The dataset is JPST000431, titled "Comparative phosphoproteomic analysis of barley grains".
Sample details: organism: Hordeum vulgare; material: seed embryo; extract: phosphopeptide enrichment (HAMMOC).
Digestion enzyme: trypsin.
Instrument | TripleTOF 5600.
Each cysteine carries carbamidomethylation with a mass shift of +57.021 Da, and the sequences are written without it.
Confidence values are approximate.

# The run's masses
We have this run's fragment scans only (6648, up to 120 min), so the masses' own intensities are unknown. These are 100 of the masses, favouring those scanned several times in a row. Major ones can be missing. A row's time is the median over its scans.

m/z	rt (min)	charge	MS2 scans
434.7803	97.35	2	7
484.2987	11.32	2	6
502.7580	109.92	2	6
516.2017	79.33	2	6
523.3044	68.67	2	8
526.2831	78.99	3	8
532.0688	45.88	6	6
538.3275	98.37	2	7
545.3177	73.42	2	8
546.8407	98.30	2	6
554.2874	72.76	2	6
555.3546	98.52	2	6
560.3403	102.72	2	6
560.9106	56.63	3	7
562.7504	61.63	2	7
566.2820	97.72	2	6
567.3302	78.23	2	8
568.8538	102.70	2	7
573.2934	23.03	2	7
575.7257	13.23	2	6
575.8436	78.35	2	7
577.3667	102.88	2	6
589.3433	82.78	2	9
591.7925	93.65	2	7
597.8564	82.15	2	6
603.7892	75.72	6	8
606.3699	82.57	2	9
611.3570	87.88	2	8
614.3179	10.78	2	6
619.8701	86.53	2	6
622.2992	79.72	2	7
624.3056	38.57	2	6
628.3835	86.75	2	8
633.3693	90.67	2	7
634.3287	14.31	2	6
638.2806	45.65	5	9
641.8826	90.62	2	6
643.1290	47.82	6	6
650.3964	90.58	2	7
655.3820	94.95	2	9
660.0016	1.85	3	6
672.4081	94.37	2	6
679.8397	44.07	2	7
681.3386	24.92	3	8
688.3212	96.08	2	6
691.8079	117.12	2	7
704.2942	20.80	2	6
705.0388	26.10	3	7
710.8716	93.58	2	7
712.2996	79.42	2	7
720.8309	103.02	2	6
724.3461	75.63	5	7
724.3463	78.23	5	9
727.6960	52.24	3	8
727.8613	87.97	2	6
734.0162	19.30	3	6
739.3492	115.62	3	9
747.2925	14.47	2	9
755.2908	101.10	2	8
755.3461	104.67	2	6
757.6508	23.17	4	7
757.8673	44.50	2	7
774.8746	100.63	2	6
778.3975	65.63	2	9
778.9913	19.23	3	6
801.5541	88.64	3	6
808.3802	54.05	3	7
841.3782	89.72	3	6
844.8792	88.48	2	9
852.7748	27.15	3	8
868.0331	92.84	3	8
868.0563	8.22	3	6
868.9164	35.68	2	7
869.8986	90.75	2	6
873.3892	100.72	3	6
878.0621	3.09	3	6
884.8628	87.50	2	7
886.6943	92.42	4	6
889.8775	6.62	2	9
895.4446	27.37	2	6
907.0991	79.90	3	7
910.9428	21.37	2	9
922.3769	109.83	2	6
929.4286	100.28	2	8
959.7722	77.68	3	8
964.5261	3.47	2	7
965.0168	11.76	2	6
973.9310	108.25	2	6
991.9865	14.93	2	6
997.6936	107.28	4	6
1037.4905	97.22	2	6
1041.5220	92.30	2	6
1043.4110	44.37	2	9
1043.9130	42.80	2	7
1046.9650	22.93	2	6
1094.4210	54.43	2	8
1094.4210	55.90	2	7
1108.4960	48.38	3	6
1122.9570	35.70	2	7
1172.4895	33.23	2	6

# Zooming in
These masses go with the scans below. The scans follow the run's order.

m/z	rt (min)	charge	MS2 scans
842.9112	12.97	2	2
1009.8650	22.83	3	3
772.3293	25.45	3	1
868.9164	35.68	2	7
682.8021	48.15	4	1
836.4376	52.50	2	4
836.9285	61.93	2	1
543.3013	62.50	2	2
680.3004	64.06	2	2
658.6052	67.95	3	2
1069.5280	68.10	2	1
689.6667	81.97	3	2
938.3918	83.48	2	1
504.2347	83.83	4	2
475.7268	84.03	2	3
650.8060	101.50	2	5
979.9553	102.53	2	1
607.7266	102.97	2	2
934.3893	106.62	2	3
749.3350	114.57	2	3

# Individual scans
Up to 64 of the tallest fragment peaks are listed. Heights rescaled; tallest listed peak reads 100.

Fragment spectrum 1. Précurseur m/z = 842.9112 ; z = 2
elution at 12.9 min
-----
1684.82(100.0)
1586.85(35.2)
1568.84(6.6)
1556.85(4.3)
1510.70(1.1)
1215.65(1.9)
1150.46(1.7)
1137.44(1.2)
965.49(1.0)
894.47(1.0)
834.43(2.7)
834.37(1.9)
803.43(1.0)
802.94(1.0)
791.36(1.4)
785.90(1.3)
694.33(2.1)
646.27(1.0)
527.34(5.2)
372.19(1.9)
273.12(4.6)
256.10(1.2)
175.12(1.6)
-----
Labelled peaks: y1 +R 175.12, y4 +PVR 527.34, y5 +S(+79.97) 694.33, y7 +LS 894.47, y8 +A 965.49, y14²⁺ 785.90, b3 +NSA 273.12, b4 +V 372.19, b8 791.36, b14 1510.70, y11-H3PO4 1215.65, b3-NH3 256.10, precursor 1684.82
Ranking: {"NSAVFSNALSS(+79.97)PVRR": "fairly high, 85%", "something unlisted": "very low, 15%"}

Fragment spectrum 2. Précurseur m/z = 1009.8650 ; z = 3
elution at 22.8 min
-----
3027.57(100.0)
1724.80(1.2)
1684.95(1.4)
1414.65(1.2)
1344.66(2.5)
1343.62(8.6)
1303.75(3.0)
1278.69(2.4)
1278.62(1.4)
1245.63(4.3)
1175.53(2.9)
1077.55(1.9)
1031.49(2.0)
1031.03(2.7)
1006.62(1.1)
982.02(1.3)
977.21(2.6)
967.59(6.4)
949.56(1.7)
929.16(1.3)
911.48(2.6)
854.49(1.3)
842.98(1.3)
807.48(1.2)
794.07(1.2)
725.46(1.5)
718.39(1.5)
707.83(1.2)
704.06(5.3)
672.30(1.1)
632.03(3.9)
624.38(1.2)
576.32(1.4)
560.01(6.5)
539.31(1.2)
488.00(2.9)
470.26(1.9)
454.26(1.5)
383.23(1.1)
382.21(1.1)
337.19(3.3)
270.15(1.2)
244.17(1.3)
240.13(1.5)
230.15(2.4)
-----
Labelled peaks: y2 +PK 244.17, y4 +PE 470.26, y8 911.48, y10 +PS(+79.97) 1175.53, y12 +PA 1343.62, y12²⁺ 672.30, y13 +A 1414.65, y13²⁺ 707.83, y17 1724.80, y21²⁺ 1031.03, y28³⁺ 929.16, b8 854.49, b9 +L 967.59, b13 1303.75, b17²⁺ 807.48, b18 +A 1684.95, b18²⁺ 842.98, y10-H3PO4 1077.55, y12-H3PO4 1245.63, y21-H3PO4²⁺ 982.02, b4-H2O 454.26, b9-H2O 949.56, precursor-H3PO4³⁺ 977.21, precursor 3027.57, internal-PAA 240.13, internal-PAAAA 382.21, internal-PATL 383.23
Ranking: {"LETKPATLLPPAAPAAAAPAPS(+79.97)PESKPEPK": "fairly high, 90%"}

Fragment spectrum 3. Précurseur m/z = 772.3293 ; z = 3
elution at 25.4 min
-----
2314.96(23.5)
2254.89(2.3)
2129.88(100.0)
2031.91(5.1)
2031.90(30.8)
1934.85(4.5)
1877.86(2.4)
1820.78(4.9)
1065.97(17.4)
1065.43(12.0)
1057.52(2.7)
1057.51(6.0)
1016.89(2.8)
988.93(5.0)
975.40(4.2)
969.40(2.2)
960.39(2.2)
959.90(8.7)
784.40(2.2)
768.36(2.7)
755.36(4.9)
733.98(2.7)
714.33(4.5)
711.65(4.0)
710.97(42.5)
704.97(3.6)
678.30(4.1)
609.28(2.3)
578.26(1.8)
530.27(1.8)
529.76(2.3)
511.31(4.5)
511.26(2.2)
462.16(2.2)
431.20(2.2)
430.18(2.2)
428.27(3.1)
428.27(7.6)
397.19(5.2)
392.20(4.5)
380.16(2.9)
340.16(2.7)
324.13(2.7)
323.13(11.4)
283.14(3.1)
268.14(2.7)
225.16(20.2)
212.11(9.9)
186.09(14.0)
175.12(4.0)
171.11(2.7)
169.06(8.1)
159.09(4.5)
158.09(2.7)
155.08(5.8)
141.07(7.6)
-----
Labelled peaks: y3 +PRR 428.27, y4 +T(+79.97) 609.28, y8 969.40, y9²⁺ +W 578.26, y16²⁺ 959.90, y19 +PGG 2129.88, y19²⁺ 1065.43, b2 +AN 186.09, b3 +P 283.14, b4 +G 340.16, b5 +G 397.19, y4-H3PO4 511.31, y7-H3PO4 784.40, y9-H3PO4 1057.52, y13-H3PO4²⁺ 768.36, y17-H3PO4 1877.86, y18-H3PO4 1934.85, y19-H3PO4 2031.91, b2-NH3 169.06, b4-NH3 323.13, b5-NH3 380.16, a2 158.09, precursor 2314.96, internal-PG 155.08
Ranking: {"ANPGGPTSSEFDWSTGDT(+79.97)PRR": "high, 98%"}

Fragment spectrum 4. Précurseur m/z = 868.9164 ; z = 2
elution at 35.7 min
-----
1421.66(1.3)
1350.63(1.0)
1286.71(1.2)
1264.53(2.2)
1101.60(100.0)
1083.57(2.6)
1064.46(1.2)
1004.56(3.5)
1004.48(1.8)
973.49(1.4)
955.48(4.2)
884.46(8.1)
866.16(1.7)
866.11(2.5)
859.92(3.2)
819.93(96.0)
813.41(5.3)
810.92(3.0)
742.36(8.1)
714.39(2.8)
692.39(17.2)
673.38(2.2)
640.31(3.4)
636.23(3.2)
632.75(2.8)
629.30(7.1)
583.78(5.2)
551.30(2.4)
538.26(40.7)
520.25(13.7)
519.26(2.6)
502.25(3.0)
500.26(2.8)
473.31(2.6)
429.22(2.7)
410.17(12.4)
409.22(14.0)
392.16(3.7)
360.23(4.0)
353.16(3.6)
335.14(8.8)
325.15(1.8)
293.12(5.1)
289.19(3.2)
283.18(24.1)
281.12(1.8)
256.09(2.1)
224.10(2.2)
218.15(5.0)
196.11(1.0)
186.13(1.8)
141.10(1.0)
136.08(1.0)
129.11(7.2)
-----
Labelled peaks: no assignments
Ranking: unidentified

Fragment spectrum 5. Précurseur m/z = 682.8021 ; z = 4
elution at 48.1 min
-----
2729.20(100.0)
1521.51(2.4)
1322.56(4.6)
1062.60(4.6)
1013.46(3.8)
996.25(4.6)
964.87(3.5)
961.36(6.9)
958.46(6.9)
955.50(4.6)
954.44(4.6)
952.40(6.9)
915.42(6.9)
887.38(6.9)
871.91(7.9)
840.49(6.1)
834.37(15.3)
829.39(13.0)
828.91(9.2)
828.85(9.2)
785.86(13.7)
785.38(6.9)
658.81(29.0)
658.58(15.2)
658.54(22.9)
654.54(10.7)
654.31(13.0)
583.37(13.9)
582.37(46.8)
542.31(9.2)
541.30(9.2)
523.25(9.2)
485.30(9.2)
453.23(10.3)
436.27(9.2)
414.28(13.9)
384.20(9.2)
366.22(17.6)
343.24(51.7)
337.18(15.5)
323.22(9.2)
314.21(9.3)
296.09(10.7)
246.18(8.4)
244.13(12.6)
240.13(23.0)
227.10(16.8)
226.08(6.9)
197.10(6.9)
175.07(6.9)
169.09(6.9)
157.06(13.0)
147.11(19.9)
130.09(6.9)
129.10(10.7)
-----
Labelled peaks: y1 +K 147.11, y2 +V 246.18, y3 +P 343.24, y4 +A 414.28, y5 +A 485.30, y6 +P 582.37, b3 +KGK 314.21, y1-H2O 129.10, y1-NH3 130.09, y17-H3PO4²⁺ 871.91, y18-H3PO4²⁺ 915.42, b2-NH3 169.09, b10-NH3 958.46, b11-NH3²⁺ 523.25, internal-PAA 240.13
Ranking: {"KGKPESSSSSSGDES(+79.97)DEDEKPAAPVK": "very low, 30%", "KGKPESSSSSS(+79.97)GDESDEDEKPAAPVK": "very low, 25%", "KGKPESSSSS(+79.97)SGDESDEDEKPAAPVK": "very low, 15%", "KGKPESSSS(+79.97)SSGDESDEDEKPAAPVK": "very low, 15%", "something unlisted": "very low, 15%"}
The doubt is over which residue is modified.

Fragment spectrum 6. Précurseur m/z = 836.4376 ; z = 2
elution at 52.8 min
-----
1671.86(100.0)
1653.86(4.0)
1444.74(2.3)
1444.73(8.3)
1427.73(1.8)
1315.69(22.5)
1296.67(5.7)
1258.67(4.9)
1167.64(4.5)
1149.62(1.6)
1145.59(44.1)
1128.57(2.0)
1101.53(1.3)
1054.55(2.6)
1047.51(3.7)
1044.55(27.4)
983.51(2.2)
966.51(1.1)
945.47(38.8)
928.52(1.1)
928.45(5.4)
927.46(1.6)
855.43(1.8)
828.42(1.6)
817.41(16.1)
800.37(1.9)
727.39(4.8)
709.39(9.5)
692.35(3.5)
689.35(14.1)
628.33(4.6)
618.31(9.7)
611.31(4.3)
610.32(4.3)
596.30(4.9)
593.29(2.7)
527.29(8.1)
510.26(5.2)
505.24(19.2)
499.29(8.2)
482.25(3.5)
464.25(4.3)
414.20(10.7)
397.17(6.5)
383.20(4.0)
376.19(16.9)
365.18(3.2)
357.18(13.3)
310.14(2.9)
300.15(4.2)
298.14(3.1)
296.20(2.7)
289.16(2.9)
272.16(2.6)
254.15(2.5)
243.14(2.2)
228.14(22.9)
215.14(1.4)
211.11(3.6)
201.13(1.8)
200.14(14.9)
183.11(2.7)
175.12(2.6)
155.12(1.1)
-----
Labelled peaks: y1 +R 175.12, y2 +N 289.16, y3 +S 376.19, y4 +E 505.24, y5 +L 618.31, y6 +A 689.35, y7 +Q 817.41, y8 +Q 945.47, y9 +V 1044.55, y10 +T 1145.59, y11 +L 1258.67, y12 +G 1315.69, y13 +E 1444.74, b2 +NL 228.14, b3 +E 357.18, b4 +G 414.20, b5 +L 527.29, b6 +T 628.33, b7 +V 727.39, b9 +QQ 983.51, b10 +A 1054.55, b11 +L 1167.64, b12 +E 1296.67, y8-H2O 927.46, y8-NH3 928.45, y10-NH3 1128.57, y13-NH3 1427.73, b2-NH3 211.11, b4-NH3 397.17, b5-NH3 510.26, b6-H2O 610.32, b6-NH3 611.31, b7-H2O 709.39, b11-H2O 1149.62, a2 200.14, a5 499.29, precursor 1671.86, internal-LT 215.14, internal-LEG 300.15
Ranking: {"NLEGLTVQQALESNR": "high, 99%"}

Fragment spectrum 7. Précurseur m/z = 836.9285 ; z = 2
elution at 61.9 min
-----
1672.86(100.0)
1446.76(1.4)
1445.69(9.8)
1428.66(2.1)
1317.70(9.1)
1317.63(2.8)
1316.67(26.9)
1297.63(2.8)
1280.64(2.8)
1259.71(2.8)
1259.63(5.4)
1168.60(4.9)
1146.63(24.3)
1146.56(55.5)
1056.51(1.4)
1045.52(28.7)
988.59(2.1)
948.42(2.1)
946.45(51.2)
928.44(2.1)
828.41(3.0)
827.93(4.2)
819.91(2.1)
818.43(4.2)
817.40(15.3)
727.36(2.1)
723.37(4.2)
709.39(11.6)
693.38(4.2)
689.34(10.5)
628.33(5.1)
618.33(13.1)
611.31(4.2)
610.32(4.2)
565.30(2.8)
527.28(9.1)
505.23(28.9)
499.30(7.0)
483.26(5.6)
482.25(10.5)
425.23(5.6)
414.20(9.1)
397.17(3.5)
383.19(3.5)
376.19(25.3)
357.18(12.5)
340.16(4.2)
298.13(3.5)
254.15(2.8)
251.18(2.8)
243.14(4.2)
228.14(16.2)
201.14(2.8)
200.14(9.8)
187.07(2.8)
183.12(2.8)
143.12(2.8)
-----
Compared with scan 6, the neutral mass is about 0.98 Da heavier. Shared peaks include that scan's b3, b4, b5, b6, y3, y4, y5 and y7. Moved by the same mass: scan 6's b11 to 1168.60, y8 to 946.45, y9 to 1045.52, y10 to 1146.56, y12 to 1316.67.
Labelled peaks: y3 +SNR 376.19, y4 +E 505.23, y5 +L 618.33, y7 +QA 817.40, y8 +Q(+0.98) 946.45, y9 +V 1045.52, y10 +T 1146.56, y12 +GL 1316.67, y13²⁺ +E 723.37, b2 +NL 228.14, b3 +E 357.18, b4 +G 414.20, b5 +L 527.28, b6 +T 628.33, b11 1168.60, y8-H2O 928.44, b3-NH3 340.16, b4-NH3 397.17, b6-H2O 610.32, b6-NH3 611.31, b7-H2O 709.39, b12-NH3 1280.64, a2 200.14, precursor-H2O²⁺ 827.93, precursor-NH3²⁺ 828.41, precursor 1672.86
Ranking: {"NLEGLTVQ(+0.98)QALESNR": "high, 98%"}

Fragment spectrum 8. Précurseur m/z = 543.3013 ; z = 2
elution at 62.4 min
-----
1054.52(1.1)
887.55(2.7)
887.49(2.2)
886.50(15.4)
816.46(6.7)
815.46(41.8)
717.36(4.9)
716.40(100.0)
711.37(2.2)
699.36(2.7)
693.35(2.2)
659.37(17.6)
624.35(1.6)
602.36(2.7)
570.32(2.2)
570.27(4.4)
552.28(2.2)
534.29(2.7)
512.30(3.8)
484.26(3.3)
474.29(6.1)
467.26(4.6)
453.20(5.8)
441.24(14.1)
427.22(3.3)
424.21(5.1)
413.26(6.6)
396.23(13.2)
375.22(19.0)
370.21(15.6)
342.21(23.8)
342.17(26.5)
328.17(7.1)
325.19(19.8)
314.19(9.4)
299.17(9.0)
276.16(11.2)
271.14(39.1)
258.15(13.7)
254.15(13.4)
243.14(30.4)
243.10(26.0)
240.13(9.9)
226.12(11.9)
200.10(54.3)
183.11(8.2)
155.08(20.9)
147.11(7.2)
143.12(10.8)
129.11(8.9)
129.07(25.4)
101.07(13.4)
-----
Labelled peaks: y1 +K 147.11, y2 +E 276.16, y3 +V 375.22, y4 +V 474.29, y5 +Q 602.36, y6 +G 659.37, y7 +G 716.40, y8 +V 815.46, y9 +A 886.50, b2 +AG 129.07, b3 +A 200.10, b4 +A 271.14, b5 +V 370.21, b6 +G 427.22, b7 +G 484.26, b9 +QV 711.37, y2-H2O 258.15, y7-NH3 699.36, a2 101.07, a4 243.14, a5 342.21, precursor-H2O²⁺ 534.29, internal-GAAV 299.17, internal-VGGQ 342.17
Ranking: {"AGAAVGGQVVEK": "high, 99%"}

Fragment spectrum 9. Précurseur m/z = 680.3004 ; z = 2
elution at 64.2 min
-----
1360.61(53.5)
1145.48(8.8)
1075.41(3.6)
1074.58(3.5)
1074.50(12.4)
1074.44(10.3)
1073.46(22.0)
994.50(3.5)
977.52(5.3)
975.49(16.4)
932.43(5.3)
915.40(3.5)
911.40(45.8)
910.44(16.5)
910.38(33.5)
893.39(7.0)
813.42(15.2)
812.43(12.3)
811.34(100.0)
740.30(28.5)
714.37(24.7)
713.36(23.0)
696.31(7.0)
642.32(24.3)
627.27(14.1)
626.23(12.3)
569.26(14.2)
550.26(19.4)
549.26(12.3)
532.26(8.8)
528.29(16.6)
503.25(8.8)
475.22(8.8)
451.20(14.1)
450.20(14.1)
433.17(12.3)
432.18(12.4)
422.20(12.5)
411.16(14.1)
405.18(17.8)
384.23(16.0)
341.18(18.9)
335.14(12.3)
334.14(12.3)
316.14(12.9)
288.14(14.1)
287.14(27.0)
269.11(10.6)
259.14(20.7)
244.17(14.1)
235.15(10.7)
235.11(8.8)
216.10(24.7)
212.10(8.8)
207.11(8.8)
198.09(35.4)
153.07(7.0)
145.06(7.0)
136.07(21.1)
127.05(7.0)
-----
Labelled peaks: y2 +PK 244.17, y3 +S(+79.97) 411.16, y7 740.30, y8 +A 811.34, y10 +YV 1073.46, b2 +GS 145.06, b3 +A 216.10, b4 +A 287.14, b5 +Y 450.20, b6 +V 549.26, y4-H3PO4 384.23, y7-H3PO4 642.32, y8-H3PO4 713.36, y9-H3PO4 812.43, y9-NH3 893.39, y10-H3PO4 975.49, b2-H2O 127.05, b3-H2O 198.09, b5-H2O 432.18, b11-NH3 932.43, a4 259.14, a5 422.20, internal-AY-CO 207.11, internal-AY 235.11, imm. Y 136.07
Ranking: {"GSAAYVANGSAS(+79.97)PK": "high, 98%"}

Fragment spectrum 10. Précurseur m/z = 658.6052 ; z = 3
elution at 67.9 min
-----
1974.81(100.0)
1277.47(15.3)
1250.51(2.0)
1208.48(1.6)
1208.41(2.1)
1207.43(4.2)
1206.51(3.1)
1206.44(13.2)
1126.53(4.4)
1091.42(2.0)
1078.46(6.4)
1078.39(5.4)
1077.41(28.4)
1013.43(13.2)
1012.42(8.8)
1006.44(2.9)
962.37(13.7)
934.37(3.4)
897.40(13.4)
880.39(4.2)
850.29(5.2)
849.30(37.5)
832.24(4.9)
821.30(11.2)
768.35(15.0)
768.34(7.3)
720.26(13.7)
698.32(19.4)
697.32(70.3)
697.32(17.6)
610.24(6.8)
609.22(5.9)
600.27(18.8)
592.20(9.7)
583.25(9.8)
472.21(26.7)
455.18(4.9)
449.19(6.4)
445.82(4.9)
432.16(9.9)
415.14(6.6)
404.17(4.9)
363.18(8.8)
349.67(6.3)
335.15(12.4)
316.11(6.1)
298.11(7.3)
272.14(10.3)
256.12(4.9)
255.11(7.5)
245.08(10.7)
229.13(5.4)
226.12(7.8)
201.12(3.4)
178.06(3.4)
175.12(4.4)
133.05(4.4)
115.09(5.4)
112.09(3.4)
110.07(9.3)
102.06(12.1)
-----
Labelled peaks: y1 +R 175.12, y2 +C 335.15, y3 +H 472.21, y4 +Q 600.27, y5 +P 697.32, y6 +A 768.35, y7 +E 897.40, y8 +D 1012.42, b2 +DR 272.14, b3 +C 432.16, b4 +C 592.20, b5 +Q 720.26, b6 +E 849.30, b7 +L 962.37, b8 +D 1077.41, b9 +E 1206.44, b10 +A 1277.47, y3-NH3 455.18, y4-NH3 583.25, b2-NH3 255.11, b3-NH3 415.14, a3 404.17, a6 821.30, internal-PQ 226.12, internal-DE 245.08, internal-DEA 316.11, internal-PQH 363.18, imm. H 110.07, imm. R-NH3 112.09, y5 isotope 698.32
Ranking: {"DRCCQELDEAPQHCR": "high, 99%"}

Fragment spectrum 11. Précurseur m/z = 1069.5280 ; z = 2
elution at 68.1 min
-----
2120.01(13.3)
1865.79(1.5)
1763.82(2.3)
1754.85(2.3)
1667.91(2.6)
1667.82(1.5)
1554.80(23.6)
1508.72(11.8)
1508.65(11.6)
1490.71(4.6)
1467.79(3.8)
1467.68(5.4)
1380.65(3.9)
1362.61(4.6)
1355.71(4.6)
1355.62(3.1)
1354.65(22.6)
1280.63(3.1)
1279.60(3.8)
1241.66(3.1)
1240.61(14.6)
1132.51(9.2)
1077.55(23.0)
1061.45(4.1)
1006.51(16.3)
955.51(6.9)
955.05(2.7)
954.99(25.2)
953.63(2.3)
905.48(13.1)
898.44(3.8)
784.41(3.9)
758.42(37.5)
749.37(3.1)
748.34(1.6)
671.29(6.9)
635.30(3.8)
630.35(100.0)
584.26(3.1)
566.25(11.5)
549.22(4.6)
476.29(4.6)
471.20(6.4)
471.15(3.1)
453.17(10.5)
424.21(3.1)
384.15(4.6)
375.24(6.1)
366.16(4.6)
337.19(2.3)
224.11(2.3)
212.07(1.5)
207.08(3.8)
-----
Labelled peaks: y3 +TVR 375.24, y4 +T 476.29, y6 +PG 630.35, y7 +Q 758.42, y8 +F 905.48, y9 +T 1006.51, y10 +A 1077.55, y11 +Y 1240.61, y12 +N 1354.65, y13 +L 1467.79, y14 +S 1554.80, y18²⁺ 954.99, b4 384.15, b6 +SI 584.26, b7 +S 671.29, b9 +LN 898.44, b11 +YA 1132.51, b13 +TF 1380.65, b14 +Q 1508.72, b17 +PGT 1763.82, b5-H2O 453.17, b6-H2O 566.25, b13-H2O 1362.61, b14-H2O 1490.71
Ranking: {"DNPGSISLNYATFQPGTTVR": "high, 99%"}

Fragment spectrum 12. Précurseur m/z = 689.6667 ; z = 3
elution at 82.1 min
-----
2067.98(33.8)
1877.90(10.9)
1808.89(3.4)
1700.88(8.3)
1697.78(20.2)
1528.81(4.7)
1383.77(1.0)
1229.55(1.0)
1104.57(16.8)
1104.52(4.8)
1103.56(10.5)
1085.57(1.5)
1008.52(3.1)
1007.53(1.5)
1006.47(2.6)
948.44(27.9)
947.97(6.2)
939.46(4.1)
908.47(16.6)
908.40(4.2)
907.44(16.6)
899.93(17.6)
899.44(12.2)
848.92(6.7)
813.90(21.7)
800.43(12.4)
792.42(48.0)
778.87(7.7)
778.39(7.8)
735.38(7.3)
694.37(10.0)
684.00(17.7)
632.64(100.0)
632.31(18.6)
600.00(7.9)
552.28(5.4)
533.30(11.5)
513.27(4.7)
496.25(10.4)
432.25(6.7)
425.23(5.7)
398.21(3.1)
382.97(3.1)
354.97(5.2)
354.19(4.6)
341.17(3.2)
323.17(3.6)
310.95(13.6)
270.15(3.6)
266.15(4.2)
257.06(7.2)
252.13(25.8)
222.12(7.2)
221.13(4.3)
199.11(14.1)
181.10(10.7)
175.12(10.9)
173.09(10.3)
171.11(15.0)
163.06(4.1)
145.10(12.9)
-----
Labelled peaks: y1 +R 175.12, y4 +GTV 432.25, y5 +T 533.30, y8 +GTT 792.42, y9 +D 907.44, y11 +PV 1103.56, y11²⁺ 552.28, y17²⁺ 848.92, y18²⁺ +T 899.44, y19²⁺ +P 947.97, y19³⁺ 632.31, b2 +AT 173.09, b3 +P 270.15, b6 +TAA 513.27, y11-H2O 1085.57, y19-NH3 1877.90, y19-NH3²⁺ 939.46, b3-H2O 252.13, a2 145.10, precursor-NH3³⁺ 684.00, internal-PTAAG 398.21
Ranking: {"ATPTAAGARS(+79.97)PVDGTTTGTVR": "fairly high, 95%", "ATPT(+79.97)AAGARSPVDGTTTGTVR": "very low, 5%"}
The doubt is over which residue is modified.

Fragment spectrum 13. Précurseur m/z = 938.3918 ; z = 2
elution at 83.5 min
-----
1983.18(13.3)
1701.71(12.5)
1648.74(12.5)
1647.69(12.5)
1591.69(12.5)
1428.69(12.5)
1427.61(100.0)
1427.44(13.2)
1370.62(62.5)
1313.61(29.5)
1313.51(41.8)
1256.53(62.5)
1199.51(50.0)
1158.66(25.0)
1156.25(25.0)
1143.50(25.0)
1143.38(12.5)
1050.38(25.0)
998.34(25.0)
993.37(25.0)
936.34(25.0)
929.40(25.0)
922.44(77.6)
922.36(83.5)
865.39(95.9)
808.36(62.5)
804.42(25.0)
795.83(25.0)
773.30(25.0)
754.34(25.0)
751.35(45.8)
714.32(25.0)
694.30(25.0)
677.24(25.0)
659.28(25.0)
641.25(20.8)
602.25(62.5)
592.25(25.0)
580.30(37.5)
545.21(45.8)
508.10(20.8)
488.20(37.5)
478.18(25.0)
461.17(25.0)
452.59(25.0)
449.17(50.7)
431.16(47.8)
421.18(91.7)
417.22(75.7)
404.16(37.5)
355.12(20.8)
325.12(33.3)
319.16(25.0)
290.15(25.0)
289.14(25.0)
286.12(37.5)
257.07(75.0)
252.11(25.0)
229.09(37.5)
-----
Labelled peaks: y4 417.22, y8 751.35, y9 +G 808.36, y10 +G 865.39, y14 1199.51, y15 +G 1256.53, y18 +GGG 1427.61, y19²⁺ +Y 795.83, y20 +G 1647.69, b4 229.09, b5 +G 286.12, b6-H2O 431.16, b8-H2O 545.21, b12-H2O 773.30, b13-H2O 936.34, b14-H2O 993.37, precursor-H2O²⁺ 929.40
Ranking: {"GGGGGYGGGGGGYGGGGGGYGGQR": "fairly high, 90%"}

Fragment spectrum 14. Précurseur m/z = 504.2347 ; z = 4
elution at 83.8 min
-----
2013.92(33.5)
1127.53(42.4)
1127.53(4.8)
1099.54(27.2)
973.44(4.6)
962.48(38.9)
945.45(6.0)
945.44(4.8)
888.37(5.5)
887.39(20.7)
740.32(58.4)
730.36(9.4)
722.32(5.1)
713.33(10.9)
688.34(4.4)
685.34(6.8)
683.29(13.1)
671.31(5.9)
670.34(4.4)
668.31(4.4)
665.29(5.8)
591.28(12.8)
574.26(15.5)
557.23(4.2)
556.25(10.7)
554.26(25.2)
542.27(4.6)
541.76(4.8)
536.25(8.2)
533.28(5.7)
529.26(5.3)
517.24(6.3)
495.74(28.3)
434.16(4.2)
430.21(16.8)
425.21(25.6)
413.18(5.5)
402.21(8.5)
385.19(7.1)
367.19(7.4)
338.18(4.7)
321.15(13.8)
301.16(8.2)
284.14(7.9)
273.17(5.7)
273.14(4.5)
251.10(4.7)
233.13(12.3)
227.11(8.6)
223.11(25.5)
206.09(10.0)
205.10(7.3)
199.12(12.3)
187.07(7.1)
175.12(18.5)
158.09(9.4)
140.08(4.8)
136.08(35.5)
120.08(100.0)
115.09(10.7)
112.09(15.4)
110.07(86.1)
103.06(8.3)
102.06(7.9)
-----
Labelled peaks: y1 +R 175.12, y2 +Y 338.18, y3 +S 425.21, y4 +E 554.26, y5 +E 683.29, y6 +G 740.32, y7 +F 887.39, b3 +RSG 301.16, b4 +E 430.21, b5 +S 517.24, b6 +G 574.26, b7 +R 730.36, b9²⁺ +PY 495.74, b10 +H 1127.53, y1-NH3 158.09, y2-NH3 321.15, y4-H2O 536.25, y5-H2O 665.29, y6-H2O 722.32, b2-NH3 227.11, b3-NH3 284.14, b4-NH3 413.18, b6-H2O 556.25, b6-NH3 557.23, b7-NH3 713.33, b9-NH3 973.44, a3 273.17, a4 402.21, a10 1099.54, precursor 2013.92, internal-GE 187.07, internal-FG 205.10, imm. E 102.06, imm. H 110.07, imm. R-NH3 112.09, imm. F 120.08, imm. Y 136.08
Ranking: {"RSGESGRPYHFGEESYR": "high, 99%"}

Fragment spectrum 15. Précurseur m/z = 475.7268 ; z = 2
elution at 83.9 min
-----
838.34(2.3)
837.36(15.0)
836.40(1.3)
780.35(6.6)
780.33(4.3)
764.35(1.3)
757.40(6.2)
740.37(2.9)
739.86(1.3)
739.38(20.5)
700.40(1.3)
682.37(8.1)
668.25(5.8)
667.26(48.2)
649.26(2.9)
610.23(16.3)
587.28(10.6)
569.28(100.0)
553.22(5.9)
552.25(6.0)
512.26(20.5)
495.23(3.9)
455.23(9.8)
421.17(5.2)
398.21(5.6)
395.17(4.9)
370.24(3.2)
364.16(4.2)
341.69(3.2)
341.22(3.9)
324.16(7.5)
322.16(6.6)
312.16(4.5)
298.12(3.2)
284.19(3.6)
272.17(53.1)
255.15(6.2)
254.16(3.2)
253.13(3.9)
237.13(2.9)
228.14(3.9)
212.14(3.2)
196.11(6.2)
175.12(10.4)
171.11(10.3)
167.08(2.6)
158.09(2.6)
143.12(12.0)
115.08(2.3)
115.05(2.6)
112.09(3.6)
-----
Labelled peaks: y1 +R 175.12, y2 +P 272.17, y5 +GGS(+79.97) 553.22, y6 +G 610.23, y7 +G 667.26, y8 +L 780.35, y9 +G 837.36, b2 +LG 171.11, b4 +LG 341.22, y1-NH3 158.09, y2-H2O 254.16, y2-NH3 255.15, y4-H3PO4 398.21, y5-H3PO4 455.23, y6-H3PO4 512.26, y7-H3PO4 569.28, y7-H2O 649.26, y8-H3PO4 682.37, y8-H3PO4²⁺ 341.69, y9-H3PO4 739.38, a2 143.12, imm. R-NH3 112.09
Ranking: {"LGLGGGGS(+79.97)PR": "high, 99%"}

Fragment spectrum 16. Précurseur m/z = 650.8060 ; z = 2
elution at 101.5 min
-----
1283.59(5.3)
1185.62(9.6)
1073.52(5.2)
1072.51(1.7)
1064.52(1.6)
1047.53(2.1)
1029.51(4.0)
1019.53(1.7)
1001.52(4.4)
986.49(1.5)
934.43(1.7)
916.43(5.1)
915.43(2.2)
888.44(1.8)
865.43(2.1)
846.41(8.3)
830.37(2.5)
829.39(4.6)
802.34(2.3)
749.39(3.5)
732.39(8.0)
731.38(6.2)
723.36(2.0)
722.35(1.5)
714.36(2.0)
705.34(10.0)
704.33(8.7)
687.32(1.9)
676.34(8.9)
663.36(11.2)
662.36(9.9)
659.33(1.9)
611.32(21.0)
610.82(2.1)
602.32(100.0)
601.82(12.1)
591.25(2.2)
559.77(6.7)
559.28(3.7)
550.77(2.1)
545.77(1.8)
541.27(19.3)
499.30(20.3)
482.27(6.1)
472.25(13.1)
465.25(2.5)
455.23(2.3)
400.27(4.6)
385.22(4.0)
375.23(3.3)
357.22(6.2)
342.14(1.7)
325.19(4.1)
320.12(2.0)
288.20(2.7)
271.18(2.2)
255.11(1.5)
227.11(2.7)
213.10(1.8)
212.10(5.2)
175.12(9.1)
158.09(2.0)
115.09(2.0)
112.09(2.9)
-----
Labelled peaks: y1 +R 175.12, y2 +L 288.20, y4 +PN 499.30, y5 +Y 662.36, b3 +ISR 357.22, b4 +D 472.25, b5²⁺ +S(+79.97) 320.12, y1-NH3 158.09, y2-NH3 271.18, y3-NH3 385.22, y4-NH3 482.27, y6-H3PO4 731.38, y7-H3PO4 846.41, b5-H3PO4 541.27, b6-H3PO4 704.33, b8-H3PO4 915.43, precursor-H3PO4²⁺ 601.82, internal-PNL 325.19, imm. R-NH3 112.09
Ranking: {"ISRDS(+79.97)YPNLR": "high, 99%"}

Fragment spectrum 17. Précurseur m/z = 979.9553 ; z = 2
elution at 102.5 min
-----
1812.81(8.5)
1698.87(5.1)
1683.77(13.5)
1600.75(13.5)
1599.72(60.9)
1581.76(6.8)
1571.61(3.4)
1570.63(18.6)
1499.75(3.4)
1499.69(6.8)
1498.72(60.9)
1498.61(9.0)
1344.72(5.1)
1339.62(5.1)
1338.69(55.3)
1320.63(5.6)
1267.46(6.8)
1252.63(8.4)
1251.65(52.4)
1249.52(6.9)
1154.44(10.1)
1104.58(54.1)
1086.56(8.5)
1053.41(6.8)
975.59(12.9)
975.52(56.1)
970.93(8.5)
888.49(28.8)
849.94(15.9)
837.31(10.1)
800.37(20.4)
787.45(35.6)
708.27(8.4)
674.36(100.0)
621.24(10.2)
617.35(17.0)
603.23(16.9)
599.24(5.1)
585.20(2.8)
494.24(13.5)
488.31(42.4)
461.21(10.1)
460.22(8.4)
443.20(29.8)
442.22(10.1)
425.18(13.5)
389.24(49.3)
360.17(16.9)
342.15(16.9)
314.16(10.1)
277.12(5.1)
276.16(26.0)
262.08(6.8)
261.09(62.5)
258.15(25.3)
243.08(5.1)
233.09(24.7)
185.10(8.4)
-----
Labelled peaks: y2 +EK 276.16, y3 +I 389.24, y4 +V 488.31, y5 +E 617.35, y6 +G 674.36, y7 +L 787.45, y8 +T 888.49, y9 +S 975.52, y10 +E 1104.58, y11 +F 1251.65, y12 +S 1338.69, y13 +C 1498.72, y14²⁺ +T 800.37, b2 +EM 261.09, b4 +VT 461.21, b5 +C 621.24, b6 +S 708.27, b15 1683.77, b16 +E 1812.81, y2-H2O 258.15, y10-H2O 1086.56, y14-H2O 1581.76, b2-H2O 243.08, b3-H2O 342.15, b4-H2O 443.20, b5-H2O 603.23, b7-H2O 837.31, b9-H2O 1053.41, b10-H2O 1154.44, a2 233.09, internal-FE 277.12
Ranking: {"EMVTCSFESTLGEVIEK": "high, 99%"}

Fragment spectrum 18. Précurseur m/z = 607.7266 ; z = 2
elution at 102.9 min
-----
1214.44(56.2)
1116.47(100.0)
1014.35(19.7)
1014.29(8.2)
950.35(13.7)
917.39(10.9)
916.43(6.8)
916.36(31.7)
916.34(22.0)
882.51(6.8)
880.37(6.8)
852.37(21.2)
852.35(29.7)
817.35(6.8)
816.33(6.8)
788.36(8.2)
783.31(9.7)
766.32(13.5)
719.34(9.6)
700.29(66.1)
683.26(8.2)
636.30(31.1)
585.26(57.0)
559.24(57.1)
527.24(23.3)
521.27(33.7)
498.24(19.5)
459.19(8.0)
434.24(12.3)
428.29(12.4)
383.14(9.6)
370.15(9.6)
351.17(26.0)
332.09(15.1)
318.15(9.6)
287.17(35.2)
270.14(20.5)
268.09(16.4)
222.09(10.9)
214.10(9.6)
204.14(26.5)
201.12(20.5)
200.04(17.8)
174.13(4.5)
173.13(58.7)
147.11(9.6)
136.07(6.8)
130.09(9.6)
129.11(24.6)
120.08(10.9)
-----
Labelled peaks: y1 +K 147.11, y2 +G 204.14, y3 +M(+15.99) 351.17, y4 +F 498.24, y5 +S 585.26, y6 +D 700.29, y8 +S(+79.97)M(+15.99) 1014.35, b2 +SL 201.12, y1-NH3 130.09, y5-CH4SO 521.27, y6-CH4SO 636.30, y6-NH3 683.26, y8-H3PO4 916.36, b3-H3PO4 270.14, b7-H3PO4 766.32, a2 173.13, precursor 1214.44
Ranking: {"SLS(+79.97)M(+15.99)DSFM(+15.99)GK": "high, 98%"}

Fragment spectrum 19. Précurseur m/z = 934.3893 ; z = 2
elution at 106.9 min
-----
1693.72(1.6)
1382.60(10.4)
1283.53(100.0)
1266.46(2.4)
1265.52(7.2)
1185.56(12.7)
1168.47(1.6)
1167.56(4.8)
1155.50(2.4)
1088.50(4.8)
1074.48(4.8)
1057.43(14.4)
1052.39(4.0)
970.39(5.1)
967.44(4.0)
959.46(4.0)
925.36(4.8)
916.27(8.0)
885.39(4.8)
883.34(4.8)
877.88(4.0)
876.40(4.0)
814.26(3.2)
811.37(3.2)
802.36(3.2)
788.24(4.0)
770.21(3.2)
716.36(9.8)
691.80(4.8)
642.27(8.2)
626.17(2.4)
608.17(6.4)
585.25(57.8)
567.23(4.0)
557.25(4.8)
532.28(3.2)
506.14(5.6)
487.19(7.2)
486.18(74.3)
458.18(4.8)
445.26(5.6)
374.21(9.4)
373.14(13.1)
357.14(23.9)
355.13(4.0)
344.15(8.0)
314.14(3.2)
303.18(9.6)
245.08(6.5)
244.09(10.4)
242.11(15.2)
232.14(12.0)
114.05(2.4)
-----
Labelled peaks: y2 +GR 232.14, y3 +A 303.18, y4 +A 374.21, y5 +A 445.26, y6 +S 532.28, y8 +PS 716.36, y10 +SS(+79.97) 970.39, y11 +S 1057.43, y13 +PE 1283.53, y13²⁺ 642.27, y14 +V 1382.60, y14²⁺ 691.80, y17²⁺ +QDE 877.88, b1 +(+42.01)-A 114.05, b2 +Q 242.11, b3 +D 357.14, b4 +E 486.18, b5 +V 585.25, y11-H3PO4 959.46, y12-H3PO4 1088.50, y12-H2O 1168.47, y13-H3PO4 1185.56, y13-H2O 1265.52, b5-H2O 567.23, precursor-H3PO4²⁺ 885.39, internal-QD 244.09, internal-DE 245.08
Ranking: {"(+42.01)-AQDEVPESSS(+79.97)PSSAAAGR": "medium, 80%", "(+42.01)-AQDEVPESS(+79.97)SPSSAAAGR": "very low, 15%"}
The doubt is over which residue is modified.

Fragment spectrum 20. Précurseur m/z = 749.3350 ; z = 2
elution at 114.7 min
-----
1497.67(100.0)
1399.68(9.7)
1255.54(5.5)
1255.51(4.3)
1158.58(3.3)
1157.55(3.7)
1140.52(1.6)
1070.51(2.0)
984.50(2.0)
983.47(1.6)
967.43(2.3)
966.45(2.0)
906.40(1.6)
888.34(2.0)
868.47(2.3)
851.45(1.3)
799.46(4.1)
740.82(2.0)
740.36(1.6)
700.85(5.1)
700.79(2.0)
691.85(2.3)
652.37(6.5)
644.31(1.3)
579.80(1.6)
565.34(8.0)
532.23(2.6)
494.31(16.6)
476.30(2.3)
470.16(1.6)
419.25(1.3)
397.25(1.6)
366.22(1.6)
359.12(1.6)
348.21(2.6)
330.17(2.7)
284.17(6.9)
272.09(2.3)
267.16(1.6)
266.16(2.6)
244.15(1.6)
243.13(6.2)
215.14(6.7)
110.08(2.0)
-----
Labelled peaks: y2 +HK 284.17, y3 +L 397.25, y4 +P 494.31, y5 +A 565.34, y6 +S 652.37, y7 +F 799.46, y8 +S(+79.97) 966.45, y11 +SSD 1255.54, b2 +LE 243.13, b5 +SSD 532.23, y2-H2O 266.16, y4-H2O 476.30, y8-H3PO4 868.47, y10-H3PO4 1070.51, y11-H3PO4 1157.55, b9-H3PO4 906.40, a2 215.14, precursor-NH3²⁺ 740.82, precursor 1497.67, internal-PLH 348.21
Ranking: {"LESSDS(+79.97)FSAPLHK": "high, 98%"}

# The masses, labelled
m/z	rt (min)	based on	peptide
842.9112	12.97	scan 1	NSAVFSNALSS(+79.97)PVRR
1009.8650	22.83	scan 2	LETKPATLLPPAAPAAAAPAPS(+79.97)PESKPEPK
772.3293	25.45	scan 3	ANPGGPTSSEFDWSTGDT(+79.97)PRR
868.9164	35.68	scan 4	unassigned
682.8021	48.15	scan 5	KGKPESSSSSSGDES(+79.97)DEDEKPAAPVK (only a guess)
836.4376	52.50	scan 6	NLEGLTVQQALESNR
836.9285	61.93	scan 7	NLEGLTVQ(+0.98)QALESNR
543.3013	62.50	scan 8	AGAAVGGQVVEK
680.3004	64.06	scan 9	GSAAYVANGSAS(+79.97)PK
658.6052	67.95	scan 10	DRCCQELDEAPQHCR
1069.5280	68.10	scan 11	DNPGSISLNYATFQPGTTVR
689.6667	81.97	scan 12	ATPTAAGARS(+79.97)PVDGTTTGTVR (site uncertain)
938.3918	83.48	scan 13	GGGGGYGGGGGGYGGGGGGYGGQR
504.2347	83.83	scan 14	RSGESGRPYHFGEESYR
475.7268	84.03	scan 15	LGLGGGGS(+79.97)PR
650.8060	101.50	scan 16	ISRDS(+79.97)YPNLR
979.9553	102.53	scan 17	EMVTCSFESTLGEVIEK
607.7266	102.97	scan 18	SLS(+79.97)M(+15.99)DSFM(+15.99)GK
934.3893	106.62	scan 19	(+42.01)-AQDEVPESSS(+79.97)PSSAAAGR (site uncertain)
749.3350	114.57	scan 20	LESSDS(+79.97)FSAPLHK